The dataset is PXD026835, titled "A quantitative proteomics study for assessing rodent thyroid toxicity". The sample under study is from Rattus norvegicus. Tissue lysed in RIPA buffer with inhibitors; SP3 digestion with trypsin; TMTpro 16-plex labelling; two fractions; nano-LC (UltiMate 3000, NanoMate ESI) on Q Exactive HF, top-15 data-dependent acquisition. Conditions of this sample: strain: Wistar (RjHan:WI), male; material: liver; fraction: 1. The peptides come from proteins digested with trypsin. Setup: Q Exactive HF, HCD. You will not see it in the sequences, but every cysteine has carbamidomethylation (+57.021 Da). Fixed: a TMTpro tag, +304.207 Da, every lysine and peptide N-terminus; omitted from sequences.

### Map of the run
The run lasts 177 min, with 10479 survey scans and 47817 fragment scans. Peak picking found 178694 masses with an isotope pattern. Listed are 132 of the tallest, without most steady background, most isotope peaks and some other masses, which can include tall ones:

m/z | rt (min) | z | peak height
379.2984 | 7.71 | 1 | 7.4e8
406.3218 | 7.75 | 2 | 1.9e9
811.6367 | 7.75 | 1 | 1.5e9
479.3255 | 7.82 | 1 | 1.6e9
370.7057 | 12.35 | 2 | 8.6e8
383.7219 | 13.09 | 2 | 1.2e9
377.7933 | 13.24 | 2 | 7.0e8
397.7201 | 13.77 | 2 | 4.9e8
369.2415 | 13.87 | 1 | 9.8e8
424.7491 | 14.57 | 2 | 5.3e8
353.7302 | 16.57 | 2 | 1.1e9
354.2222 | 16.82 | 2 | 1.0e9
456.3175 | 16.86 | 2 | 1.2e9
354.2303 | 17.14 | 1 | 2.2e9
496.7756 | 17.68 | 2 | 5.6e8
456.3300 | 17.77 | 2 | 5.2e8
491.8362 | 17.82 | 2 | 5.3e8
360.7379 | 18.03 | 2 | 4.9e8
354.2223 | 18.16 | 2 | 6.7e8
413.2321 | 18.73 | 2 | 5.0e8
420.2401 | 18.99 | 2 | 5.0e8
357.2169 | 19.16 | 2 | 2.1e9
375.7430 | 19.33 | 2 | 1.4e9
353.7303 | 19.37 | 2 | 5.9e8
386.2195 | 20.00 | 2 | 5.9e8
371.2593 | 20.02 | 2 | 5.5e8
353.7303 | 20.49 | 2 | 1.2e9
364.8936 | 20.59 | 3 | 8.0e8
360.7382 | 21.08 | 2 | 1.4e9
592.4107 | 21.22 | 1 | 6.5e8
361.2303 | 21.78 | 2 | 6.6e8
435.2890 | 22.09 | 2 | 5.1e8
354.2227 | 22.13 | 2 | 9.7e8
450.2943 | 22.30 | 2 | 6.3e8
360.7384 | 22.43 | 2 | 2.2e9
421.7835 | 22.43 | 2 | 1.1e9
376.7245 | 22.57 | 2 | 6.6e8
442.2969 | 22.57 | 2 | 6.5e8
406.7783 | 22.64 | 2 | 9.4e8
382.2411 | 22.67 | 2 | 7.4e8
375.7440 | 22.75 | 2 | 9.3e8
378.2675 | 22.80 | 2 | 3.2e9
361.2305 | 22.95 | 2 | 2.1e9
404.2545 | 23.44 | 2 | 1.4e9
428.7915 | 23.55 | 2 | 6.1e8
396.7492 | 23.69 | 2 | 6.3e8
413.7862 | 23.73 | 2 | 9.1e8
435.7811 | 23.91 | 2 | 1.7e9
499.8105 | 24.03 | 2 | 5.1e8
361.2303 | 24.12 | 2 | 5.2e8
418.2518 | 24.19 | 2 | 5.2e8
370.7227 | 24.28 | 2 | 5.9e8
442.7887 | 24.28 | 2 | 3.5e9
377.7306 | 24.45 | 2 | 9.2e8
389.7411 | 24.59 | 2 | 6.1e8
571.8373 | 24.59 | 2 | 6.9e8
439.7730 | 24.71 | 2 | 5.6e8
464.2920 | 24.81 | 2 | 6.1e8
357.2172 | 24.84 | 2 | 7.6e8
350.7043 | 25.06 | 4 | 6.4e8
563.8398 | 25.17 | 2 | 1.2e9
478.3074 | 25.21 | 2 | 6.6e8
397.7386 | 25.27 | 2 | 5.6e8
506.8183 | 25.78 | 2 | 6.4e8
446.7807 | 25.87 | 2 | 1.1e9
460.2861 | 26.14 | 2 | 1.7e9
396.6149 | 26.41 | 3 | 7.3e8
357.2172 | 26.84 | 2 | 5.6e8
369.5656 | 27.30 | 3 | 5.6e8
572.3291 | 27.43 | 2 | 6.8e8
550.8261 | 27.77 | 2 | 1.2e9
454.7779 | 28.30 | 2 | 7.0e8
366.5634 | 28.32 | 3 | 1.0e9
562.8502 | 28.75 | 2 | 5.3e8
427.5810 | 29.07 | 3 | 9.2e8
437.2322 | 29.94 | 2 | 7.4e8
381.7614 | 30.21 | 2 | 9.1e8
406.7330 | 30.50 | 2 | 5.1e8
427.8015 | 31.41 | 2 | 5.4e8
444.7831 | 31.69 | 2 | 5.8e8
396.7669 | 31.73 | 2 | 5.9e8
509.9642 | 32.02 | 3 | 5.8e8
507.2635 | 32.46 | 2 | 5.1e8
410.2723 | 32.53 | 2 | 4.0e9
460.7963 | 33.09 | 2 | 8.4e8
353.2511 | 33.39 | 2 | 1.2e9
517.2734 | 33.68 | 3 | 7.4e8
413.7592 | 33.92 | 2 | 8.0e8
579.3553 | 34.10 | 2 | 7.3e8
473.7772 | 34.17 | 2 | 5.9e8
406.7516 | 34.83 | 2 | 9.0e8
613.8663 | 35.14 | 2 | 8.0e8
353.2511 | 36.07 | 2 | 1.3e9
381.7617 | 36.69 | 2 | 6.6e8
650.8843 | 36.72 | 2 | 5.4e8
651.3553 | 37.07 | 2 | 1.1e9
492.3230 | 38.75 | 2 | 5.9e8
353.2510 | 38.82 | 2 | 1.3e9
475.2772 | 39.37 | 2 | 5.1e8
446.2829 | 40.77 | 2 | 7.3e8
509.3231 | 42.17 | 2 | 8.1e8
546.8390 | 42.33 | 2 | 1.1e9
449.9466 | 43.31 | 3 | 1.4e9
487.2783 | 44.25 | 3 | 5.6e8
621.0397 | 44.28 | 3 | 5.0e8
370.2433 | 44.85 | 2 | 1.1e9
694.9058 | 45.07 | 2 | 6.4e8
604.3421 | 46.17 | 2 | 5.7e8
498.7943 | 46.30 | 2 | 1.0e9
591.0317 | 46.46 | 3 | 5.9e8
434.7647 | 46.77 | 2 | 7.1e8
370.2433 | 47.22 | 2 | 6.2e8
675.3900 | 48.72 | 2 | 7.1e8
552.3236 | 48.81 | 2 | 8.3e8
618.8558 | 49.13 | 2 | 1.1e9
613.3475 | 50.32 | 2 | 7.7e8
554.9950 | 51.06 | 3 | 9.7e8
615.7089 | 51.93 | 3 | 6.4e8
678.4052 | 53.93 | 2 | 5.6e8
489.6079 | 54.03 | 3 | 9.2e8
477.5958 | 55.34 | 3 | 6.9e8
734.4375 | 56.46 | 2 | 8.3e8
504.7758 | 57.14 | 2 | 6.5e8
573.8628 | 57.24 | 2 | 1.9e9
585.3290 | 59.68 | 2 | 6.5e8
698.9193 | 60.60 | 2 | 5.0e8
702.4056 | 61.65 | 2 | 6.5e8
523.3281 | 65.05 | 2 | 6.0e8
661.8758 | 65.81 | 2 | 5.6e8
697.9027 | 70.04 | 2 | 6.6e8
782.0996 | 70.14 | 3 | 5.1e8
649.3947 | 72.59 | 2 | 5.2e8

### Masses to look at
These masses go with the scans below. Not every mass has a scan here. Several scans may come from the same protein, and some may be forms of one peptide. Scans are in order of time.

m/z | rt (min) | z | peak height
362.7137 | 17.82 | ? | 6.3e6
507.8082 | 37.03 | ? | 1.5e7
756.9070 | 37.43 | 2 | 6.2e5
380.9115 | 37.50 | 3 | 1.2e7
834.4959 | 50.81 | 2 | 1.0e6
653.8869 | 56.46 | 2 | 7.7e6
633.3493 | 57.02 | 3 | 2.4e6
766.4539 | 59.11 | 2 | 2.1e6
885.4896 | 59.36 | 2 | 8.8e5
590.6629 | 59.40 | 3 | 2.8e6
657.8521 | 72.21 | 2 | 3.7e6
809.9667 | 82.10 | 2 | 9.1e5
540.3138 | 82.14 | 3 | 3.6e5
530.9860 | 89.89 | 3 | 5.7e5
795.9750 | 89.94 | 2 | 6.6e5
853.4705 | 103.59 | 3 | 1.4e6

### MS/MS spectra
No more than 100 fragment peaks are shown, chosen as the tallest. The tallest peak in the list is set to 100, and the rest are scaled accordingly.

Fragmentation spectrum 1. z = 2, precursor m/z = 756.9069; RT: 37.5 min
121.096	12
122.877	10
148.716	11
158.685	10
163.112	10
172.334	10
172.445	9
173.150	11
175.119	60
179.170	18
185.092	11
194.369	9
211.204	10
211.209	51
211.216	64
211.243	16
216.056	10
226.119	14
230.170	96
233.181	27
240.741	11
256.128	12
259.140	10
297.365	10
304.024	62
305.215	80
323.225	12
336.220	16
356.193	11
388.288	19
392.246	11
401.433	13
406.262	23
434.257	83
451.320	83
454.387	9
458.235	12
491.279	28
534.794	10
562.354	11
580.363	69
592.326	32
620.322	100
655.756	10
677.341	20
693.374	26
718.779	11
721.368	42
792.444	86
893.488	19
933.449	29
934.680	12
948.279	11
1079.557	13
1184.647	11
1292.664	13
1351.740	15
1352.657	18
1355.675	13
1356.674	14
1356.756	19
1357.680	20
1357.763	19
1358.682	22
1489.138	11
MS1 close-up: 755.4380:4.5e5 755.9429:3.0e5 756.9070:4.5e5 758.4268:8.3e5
Candidates, best first: {"EGETPDEK": "99%"}
Protein: Hypoxia up-regulated protein 1 (Hyou1, Q63617)
Labelled peaks:
620.322 b3+
792.444 y4+
434.257 b1+
451.320 y1+
305.215 whole tag
580.363 y2+
721.368 b4+
592.326 a3+
933.449 b6+
491.279 b2+
693.374 a4+
406.262 a1+
893.488 y5+
1079.557 y7+
562.354 y2-H2O+

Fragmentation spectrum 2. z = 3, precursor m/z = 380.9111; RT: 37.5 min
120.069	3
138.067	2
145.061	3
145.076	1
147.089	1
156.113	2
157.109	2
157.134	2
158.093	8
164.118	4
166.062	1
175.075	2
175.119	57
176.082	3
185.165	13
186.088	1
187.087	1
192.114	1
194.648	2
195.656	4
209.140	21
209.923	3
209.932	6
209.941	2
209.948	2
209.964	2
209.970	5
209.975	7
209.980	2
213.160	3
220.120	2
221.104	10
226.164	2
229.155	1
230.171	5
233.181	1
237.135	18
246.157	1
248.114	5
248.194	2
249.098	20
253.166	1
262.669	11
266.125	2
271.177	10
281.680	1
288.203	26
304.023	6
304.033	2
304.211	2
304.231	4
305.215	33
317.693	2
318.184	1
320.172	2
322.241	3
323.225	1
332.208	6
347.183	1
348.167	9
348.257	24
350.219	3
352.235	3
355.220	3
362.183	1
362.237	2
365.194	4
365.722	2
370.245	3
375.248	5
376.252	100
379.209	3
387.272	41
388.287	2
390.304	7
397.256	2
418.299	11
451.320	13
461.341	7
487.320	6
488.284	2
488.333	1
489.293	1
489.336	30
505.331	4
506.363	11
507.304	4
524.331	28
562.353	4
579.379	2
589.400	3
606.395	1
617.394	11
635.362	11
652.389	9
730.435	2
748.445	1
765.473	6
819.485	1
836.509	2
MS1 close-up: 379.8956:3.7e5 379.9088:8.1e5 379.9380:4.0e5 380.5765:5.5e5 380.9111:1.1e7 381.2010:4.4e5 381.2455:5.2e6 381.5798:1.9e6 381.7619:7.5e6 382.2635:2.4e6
Candidates, best first: {"ALQHVIR": "99%"}
Protein: RCG35090 (Pipox, A6HGZ4)
Labelled peaks:
376.252 b1+
175.119 y1+
387.272 y3+
305.215 whole tag
489.336 b2+
524.331 y4+
288.203 y2+
348.257 a1+
209.140 int. HV-CO
237.135 int. HV
185.165 int. VI-CO
617.394 b3+
635.362 y5-NH3+
262.669 y4++
271.177 y2-NH3+
652.389 y5+
158.093 y1-NH3+
461.341 a2+
765.473 y6+
507.304 y4-NH3+
365.194 int. QHV
213.160 int. VI
589.400 a3+
379.209 int. LQH
370.245 y3-NH3+
350.219 int. HVI
266.125 int. QH
157.109 y1-H2O+
748.445 y6-NH3+
318.184 y5-NH3++

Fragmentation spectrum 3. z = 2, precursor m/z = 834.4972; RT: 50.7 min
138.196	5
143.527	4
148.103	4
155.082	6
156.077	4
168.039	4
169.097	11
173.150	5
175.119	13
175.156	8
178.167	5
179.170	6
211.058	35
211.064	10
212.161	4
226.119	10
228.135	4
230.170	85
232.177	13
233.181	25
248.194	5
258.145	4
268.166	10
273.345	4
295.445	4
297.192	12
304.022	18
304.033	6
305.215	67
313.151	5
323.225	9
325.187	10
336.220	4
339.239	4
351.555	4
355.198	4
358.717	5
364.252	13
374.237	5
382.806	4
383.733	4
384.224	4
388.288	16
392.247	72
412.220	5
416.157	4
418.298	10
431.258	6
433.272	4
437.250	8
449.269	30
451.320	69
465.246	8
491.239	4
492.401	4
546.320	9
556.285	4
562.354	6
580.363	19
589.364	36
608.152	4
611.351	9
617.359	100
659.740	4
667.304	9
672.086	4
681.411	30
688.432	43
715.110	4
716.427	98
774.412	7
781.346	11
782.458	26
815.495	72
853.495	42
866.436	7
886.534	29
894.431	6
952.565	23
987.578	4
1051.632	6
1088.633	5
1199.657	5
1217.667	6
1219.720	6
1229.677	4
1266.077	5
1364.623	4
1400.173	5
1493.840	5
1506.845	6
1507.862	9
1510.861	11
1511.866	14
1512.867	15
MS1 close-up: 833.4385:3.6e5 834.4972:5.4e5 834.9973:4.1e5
Candidates, best first: {"SGPAVVATTEK": "99%"}
Protein: Ferrochelatase (Fech, A0A8I6GEM4)
Labelled peaks:
617.359 b4+
716.427 b5+
392.247 b1+
815.495 b6+
451.320 y1+
305.215 whole tag
688.432 a5+
853.495 y5+
589.364 a4+
681.411 y3+
449.269 b2+
886.534 b7+
782.458 y4+
952.565 y6+
580.363 y2+
364.252 a1+
169.097 int. PA
268.166 int. PAV
226.119 int. GPA
325.187 int. GPAV
546.320 b3+
431.258 b2-H2O+
1051.632 y7+
155.082 int. GP
562.354 y2-H2O+
1217.667 b10+
1219.720 y9+
1088.633 b9+
1199.657 b10-H2O+
987.578 b8+

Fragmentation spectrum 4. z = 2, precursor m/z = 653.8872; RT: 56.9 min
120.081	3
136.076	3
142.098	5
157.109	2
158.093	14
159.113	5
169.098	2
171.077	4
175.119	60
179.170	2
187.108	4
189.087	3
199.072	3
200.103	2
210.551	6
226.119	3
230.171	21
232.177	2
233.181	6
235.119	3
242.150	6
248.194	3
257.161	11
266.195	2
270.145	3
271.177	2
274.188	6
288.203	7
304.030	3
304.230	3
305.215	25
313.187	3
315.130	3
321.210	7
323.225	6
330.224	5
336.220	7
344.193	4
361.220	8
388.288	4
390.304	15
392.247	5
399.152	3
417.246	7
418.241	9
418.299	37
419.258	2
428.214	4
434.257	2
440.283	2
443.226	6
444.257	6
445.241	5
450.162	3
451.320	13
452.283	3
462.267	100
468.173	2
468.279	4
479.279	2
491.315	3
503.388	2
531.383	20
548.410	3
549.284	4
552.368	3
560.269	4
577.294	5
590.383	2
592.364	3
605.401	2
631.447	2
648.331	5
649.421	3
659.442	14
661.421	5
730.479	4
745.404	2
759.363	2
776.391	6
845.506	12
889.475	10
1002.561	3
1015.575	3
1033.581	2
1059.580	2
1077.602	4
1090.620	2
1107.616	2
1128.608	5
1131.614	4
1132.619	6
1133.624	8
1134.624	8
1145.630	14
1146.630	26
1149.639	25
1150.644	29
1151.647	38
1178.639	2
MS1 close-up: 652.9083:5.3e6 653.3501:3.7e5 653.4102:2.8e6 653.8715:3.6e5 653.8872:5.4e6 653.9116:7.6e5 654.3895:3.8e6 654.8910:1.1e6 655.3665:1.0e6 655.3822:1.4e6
Candidates, best first: {"LLQADTSVR": "99%"}
Protein: Deoxyguanosine kinase (Dguok, D3ZDE4)
Labelled peaks:
462.267 y4+
175.119 y1+
418.299 b1+
305.215 whole tag
531.383 b2+
390.304 a1+
158.093 y1-NH3+
659.442 b3+
845.506 b5+
257.161 y2-NH3+
889.475 y8+
361.220 y3+
242.150 int. LQ
776.391 y7+
274.188 y2+
444.257 y4-H2O+
577.294 y5+
445.241 y8++
159.113 int. SV-CO
648.331 y6+
560.269 y5-NH3+
428.214 int. LQAD
344.193 y3-NH3+
730.479 b4+
171.077 int. TS-H2O
187.108 int. SV
315.130 int. QAD
313.187 int. LQA
189.087 int. TS
1015.575 b7-H2O+
157.109 y1-H2O+
200.103 int. QA
503.388 a2+
169.098 int. SV-H2O
1033.581 b7+
631.447 a3+
759.363 y7-NH3+

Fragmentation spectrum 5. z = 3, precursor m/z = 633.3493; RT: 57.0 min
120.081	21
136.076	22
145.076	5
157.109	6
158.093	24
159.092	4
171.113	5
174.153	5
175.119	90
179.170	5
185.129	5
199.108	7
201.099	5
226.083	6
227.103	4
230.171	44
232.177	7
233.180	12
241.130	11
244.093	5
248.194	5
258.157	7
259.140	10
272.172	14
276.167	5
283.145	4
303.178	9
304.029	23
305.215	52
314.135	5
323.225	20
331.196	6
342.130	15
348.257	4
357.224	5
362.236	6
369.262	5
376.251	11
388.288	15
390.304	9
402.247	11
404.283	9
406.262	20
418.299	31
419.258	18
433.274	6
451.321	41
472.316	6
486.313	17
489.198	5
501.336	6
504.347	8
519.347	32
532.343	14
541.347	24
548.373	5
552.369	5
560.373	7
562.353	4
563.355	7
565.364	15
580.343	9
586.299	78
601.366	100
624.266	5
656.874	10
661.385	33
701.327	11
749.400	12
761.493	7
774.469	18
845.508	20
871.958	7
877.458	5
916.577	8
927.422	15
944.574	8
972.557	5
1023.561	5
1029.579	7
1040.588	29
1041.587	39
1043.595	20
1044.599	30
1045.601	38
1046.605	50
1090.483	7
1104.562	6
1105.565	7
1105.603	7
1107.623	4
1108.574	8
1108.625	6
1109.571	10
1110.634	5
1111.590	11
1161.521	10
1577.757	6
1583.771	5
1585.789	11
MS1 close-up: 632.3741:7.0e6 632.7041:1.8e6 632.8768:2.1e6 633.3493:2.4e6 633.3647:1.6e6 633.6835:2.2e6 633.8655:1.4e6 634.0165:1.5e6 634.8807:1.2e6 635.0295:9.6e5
Candidates, best first: {"KAYPEDFYTR": "99%"}
Protein: RCG35090 (Pipox, A6HGZ4)
Labelled peaks:
175.119 y1+
586.299 y4+
305.215 whole tag
158.093 y1-NH3+
136.076 imm. Y
120.081 imm. F
486.313 b3++
927.422 y7+
342.130 int. PED
701.327 y5+
259.140 y2-NH3+
656.874 b6++
1161.521 y9+
1090.483 y8+
258.157 y2-H2O+
157.109 y1-H2O+
276.167 y2+
489.198 int. PEDF
369.262 b1++

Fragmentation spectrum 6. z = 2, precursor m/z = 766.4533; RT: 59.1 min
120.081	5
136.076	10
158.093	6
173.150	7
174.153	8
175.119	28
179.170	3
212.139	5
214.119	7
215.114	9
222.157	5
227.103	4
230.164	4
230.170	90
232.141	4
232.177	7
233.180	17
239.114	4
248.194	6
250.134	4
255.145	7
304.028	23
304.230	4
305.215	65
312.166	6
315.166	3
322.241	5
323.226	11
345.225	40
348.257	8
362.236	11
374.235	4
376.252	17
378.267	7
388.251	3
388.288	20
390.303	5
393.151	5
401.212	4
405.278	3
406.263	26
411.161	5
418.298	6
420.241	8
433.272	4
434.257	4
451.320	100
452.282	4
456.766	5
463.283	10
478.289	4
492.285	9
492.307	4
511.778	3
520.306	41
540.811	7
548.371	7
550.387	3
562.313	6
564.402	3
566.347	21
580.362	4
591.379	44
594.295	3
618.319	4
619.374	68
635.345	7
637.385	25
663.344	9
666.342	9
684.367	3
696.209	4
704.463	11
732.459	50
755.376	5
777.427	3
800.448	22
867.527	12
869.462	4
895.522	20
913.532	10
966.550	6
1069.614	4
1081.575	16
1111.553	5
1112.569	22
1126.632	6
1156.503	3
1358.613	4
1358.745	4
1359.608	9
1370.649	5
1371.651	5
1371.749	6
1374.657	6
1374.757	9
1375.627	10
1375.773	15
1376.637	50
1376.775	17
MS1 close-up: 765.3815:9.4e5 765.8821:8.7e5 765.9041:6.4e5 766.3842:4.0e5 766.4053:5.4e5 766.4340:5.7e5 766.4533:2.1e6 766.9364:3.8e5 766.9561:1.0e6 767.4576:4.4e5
Candidates, best first: {"TGGVLYADK": "99%"}
Protein: RCG35090 (Pipox, A6HGZ4)
Labelled peaks:
451.320 y1+
619.374 b4+
305.215 whole tag
732.459 b5+
591.379 a4+
520.306 b3+
406.263 b1+
637.385 y3+
800.448 y4+
566.347 y2+
895.522 b6+
867.527 a6+
704.463 a5+
913.532 y5+
463.283 b2+
136.076 imm. Y
378.267 a1+
214.119 int. GGV
966.550 b7+
492.307 a3+
1069.614 y7+

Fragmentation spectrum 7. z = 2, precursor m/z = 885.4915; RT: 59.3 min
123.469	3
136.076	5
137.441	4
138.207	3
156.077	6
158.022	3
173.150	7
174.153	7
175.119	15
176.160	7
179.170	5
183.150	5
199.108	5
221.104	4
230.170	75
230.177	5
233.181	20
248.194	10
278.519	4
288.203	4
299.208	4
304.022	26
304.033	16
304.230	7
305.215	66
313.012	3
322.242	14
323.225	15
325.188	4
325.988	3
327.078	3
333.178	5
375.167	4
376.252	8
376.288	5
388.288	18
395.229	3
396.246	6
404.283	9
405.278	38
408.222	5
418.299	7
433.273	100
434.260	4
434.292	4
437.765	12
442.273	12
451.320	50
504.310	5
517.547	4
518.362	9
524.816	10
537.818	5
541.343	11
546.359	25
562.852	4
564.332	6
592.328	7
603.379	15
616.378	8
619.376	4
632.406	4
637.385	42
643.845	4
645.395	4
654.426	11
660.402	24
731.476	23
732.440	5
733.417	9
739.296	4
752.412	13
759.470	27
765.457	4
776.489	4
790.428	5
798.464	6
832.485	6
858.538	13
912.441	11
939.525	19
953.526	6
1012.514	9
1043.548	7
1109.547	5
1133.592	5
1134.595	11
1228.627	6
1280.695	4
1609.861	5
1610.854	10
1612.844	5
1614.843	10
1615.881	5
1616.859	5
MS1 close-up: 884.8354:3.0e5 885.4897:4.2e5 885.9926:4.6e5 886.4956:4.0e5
Candidates, best first: {"QLGGVVCDGEK": "99%"}
Protein: RCG35090 (Pipox, A6HGZ4)
Labelled peaks:
433.273 b1+
305.215 whole tag
451.320 y1+
637.385 y3+
405.278 a1+
759.470 b5+
546.359 b2+
660.402 b4+
731.476 a5+
603.379 b3+
752.412 y4+
858.538 b6+
912.441 y5+
518.362 a2+
1133.592 b8+
434.292 y1-NH3+
619.376 y3-H2O+
632.406 a4+

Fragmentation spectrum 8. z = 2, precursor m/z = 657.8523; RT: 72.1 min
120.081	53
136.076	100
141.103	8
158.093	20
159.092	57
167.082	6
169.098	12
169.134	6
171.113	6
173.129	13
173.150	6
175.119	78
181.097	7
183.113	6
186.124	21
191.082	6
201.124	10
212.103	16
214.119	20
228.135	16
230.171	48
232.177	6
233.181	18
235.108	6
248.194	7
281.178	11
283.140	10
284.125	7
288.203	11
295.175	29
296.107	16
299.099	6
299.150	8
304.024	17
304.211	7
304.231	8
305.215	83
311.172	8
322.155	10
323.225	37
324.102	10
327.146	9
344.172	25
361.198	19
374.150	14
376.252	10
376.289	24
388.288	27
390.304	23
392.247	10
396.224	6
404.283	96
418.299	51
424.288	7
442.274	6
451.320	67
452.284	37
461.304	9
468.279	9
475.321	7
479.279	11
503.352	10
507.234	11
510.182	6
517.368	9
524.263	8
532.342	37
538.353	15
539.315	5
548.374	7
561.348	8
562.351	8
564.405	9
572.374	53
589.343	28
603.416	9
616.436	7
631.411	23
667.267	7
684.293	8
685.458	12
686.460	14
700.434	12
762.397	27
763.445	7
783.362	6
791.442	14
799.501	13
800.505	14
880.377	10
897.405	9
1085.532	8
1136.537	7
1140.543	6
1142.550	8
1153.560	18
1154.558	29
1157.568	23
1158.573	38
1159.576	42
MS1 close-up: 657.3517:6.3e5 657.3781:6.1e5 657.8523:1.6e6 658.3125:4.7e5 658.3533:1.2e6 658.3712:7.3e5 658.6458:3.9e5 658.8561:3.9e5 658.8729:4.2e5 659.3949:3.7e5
Candidates, best first: {"INVCYWR": "99%"}
Protein: RCG35090 (Pipox, A6HGZ4)
Labelled peaks:
136.076 imm. Y
305.215 whole tag
175.119 y1+
159.092 imm. W
418.299 b1+
532.342 b2+
344.172 y2-NH3+
631.411 b3+
390.304 a1+
158.093 y1-NH3+
361.198 y2+
374.150 int. NVC
791.442 b4+
507.234 y3-NH3+
880.377 y6-NH3+
603.416 a3+
897.405 y6+
524.263 y3+
684.293 y4+
763.445 a4+
667.267 y4-NH3+
783.362 y5+
510.182 int. CYW

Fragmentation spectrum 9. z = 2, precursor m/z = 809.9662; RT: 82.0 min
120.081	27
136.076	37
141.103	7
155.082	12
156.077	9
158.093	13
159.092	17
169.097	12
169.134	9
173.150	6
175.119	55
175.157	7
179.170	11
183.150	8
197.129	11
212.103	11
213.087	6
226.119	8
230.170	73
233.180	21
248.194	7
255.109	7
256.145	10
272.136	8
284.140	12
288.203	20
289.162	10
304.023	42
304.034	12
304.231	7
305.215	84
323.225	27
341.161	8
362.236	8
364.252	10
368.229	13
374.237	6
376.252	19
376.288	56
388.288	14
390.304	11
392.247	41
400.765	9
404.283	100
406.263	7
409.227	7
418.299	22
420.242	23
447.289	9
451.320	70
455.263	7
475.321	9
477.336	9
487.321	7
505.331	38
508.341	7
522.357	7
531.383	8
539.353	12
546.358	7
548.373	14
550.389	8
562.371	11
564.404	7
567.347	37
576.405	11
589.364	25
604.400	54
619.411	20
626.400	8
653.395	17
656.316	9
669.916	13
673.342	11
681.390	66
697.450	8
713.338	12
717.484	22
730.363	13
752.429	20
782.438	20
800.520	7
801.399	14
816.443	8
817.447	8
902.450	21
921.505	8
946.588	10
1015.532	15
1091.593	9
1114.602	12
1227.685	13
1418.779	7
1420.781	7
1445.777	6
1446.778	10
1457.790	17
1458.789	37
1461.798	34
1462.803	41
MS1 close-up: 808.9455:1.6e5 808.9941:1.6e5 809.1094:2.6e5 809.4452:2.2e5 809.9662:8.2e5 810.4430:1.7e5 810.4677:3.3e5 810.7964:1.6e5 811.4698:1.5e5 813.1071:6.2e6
Candidates, best first: {"SLVITAGPWTNR": "99%"}
Protein: RCG35090 (Pipox, A6HGZ4)
Labelled peaks:
305.215 whole tag
175.119 y1+
604.400 b3+
392.247 b1+
505.331 b2+
717.484 b4+
902.450 y8+
159.092 imm. W
1015.532 y9+
801.399 y7+
158.093 y1-NH3+
730.363 y6+
1227.685 y11+
1114.602 y10+
713.338 y6-NH3+
673.342 y5+
576.405 a3+
946.588 b7+
364.252 a1+
289.162 y2+
656.316 y5-NH3+
477.336 a2+
341.161 int. GPW
226.119 int. AGP
272.136 y2-NH3+
800.520 b5-H2O+
487.321 b2-H2O+

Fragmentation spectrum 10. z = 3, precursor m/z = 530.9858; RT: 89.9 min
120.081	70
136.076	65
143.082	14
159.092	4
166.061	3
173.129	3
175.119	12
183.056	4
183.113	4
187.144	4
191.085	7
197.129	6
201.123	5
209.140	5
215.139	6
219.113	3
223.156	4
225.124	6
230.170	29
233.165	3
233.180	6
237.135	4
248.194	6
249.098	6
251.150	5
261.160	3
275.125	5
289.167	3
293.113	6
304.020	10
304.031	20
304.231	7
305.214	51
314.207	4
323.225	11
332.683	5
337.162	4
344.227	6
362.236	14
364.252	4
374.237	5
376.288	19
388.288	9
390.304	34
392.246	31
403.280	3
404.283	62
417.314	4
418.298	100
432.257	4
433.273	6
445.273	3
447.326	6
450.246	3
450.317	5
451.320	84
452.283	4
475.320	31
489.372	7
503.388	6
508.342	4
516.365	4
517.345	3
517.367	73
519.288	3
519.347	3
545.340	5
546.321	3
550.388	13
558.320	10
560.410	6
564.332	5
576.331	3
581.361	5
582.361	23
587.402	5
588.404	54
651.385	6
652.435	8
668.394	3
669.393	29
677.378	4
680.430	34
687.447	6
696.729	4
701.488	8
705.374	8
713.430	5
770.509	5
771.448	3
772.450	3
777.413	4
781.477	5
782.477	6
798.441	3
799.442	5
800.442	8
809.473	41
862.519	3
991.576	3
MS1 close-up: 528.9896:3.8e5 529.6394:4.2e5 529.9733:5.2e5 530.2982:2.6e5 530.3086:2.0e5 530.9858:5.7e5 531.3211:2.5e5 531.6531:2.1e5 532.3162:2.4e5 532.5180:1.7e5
Candidates, best first: {"VLYELSMK": "99%"}
Protein: RCG35090 (Pipox, A6HGZ4)
Labelled peaks:
451.320 y1+
517.367 b2+
136.076 imm. Y
404.283 b1+
305.214 whole tag
809.473 b4+
680.430 b3+
669.393 y3+
582.361 y2+
376.288 a1+
652.435 a3+
489.372 a2+
782.477 y4+
651.385 y3-H2O+
781.477 a4+
991.576 b6-H2O+

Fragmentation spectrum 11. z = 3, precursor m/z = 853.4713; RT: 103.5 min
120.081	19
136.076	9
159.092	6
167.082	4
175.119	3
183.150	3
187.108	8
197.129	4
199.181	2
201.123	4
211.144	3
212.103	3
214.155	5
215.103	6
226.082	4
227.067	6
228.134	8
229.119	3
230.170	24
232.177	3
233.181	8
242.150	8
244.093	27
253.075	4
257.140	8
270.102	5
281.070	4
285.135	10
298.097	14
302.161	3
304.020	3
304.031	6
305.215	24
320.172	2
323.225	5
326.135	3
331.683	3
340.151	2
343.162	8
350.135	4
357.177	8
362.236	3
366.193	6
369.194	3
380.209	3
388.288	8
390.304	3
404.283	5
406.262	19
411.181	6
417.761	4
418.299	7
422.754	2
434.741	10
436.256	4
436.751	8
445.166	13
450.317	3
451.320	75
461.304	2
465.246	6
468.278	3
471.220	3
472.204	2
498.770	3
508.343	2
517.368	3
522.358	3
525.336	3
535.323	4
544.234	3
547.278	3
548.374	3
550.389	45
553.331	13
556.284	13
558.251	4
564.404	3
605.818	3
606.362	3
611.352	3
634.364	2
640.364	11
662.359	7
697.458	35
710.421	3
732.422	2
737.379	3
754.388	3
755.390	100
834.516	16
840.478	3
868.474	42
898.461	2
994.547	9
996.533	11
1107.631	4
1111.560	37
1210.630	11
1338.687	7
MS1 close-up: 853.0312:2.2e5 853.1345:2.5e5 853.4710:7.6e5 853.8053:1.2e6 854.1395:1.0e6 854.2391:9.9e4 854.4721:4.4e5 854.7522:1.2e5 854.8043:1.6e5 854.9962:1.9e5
Candidates, best first: {"TFSDIQDVQILCHFVK": "99%"}
Protein: RCG35090 (Pipox, A6HGZ4)
Labelled peaks:
755.390 b4+
451.320 y1+
550.389 y2+
868.474 b5+
1111.560 b7+
697.458 y3+
244.093 int. QD
305.215 whole tag
120.081 imm. F
406.262 b1+
834.516 y4+
298.097 int. CH
553.331 b2+
445.166 int. CHF
1210.630 b8+
640.364 b3+
996.533 b6+
285.135 int. HF
994.547 y5+
357.177 int. DIQ
187.108 int. DV-CO
257.140 int. HF-CO
242.150 int. IQ
228.134 int. VQ
343.162 int. QDV
1338.687 b9+
411.181 int. LCH
215.103 int. DV
214.155 int. IQ-CO
270.102 int. CH-CO
1107.631 y6+
417.761 y4++
535.323 b2-H2O+
558.251 int. LCHF
201.123 int. DI-CO
350.135 int. FSD
737.379 b4-H2O+
525.336 a2+
471.220 int. QDVQ
544.234 int. CHFV
840.478 a5+
229.119 int. DI
472.204 int. DIQD

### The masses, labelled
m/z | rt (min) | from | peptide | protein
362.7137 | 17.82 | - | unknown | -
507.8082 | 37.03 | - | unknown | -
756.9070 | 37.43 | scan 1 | EGETPDEK | Hyou1
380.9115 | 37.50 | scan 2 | ALQHVIR | Pipox
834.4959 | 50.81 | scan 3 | SGPAVVATTEK | Fech
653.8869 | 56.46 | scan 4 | LLQADTSVR | Dguok
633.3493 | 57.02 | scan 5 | KAYPEDFYTR | Pipox
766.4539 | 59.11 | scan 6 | TGGVLYADK | Pipox
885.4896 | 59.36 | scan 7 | QLGGVVCDGEK | Pipox
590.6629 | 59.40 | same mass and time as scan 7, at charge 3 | QLGGVVCDGEK | Pipox
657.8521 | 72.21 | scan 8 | INVCYWR | Pipox
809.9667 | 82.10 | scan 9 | SLVITAGPWTNR | Pipox
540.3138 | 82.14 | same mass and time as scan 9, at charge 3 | SLVITAGPWTNR | Pipox
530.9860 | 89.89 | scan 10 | VLYELSMK | Pipox
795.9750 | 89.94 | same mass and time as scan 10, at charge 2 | VLYELSMK | Pipox
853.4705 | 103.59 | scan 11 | TFSDIQDVQILCHFVK | Pipox

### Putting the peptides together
- Scans 2, 5, 6, 7, 8, 9, 10 and 11: 8 peptides of RCG35090 (Pipox, A6HGZ4). These scans cover residues 57-66, 145-153, 157-174, 197-208, 224-230, 288-303 and 360-367 of its 390 residues.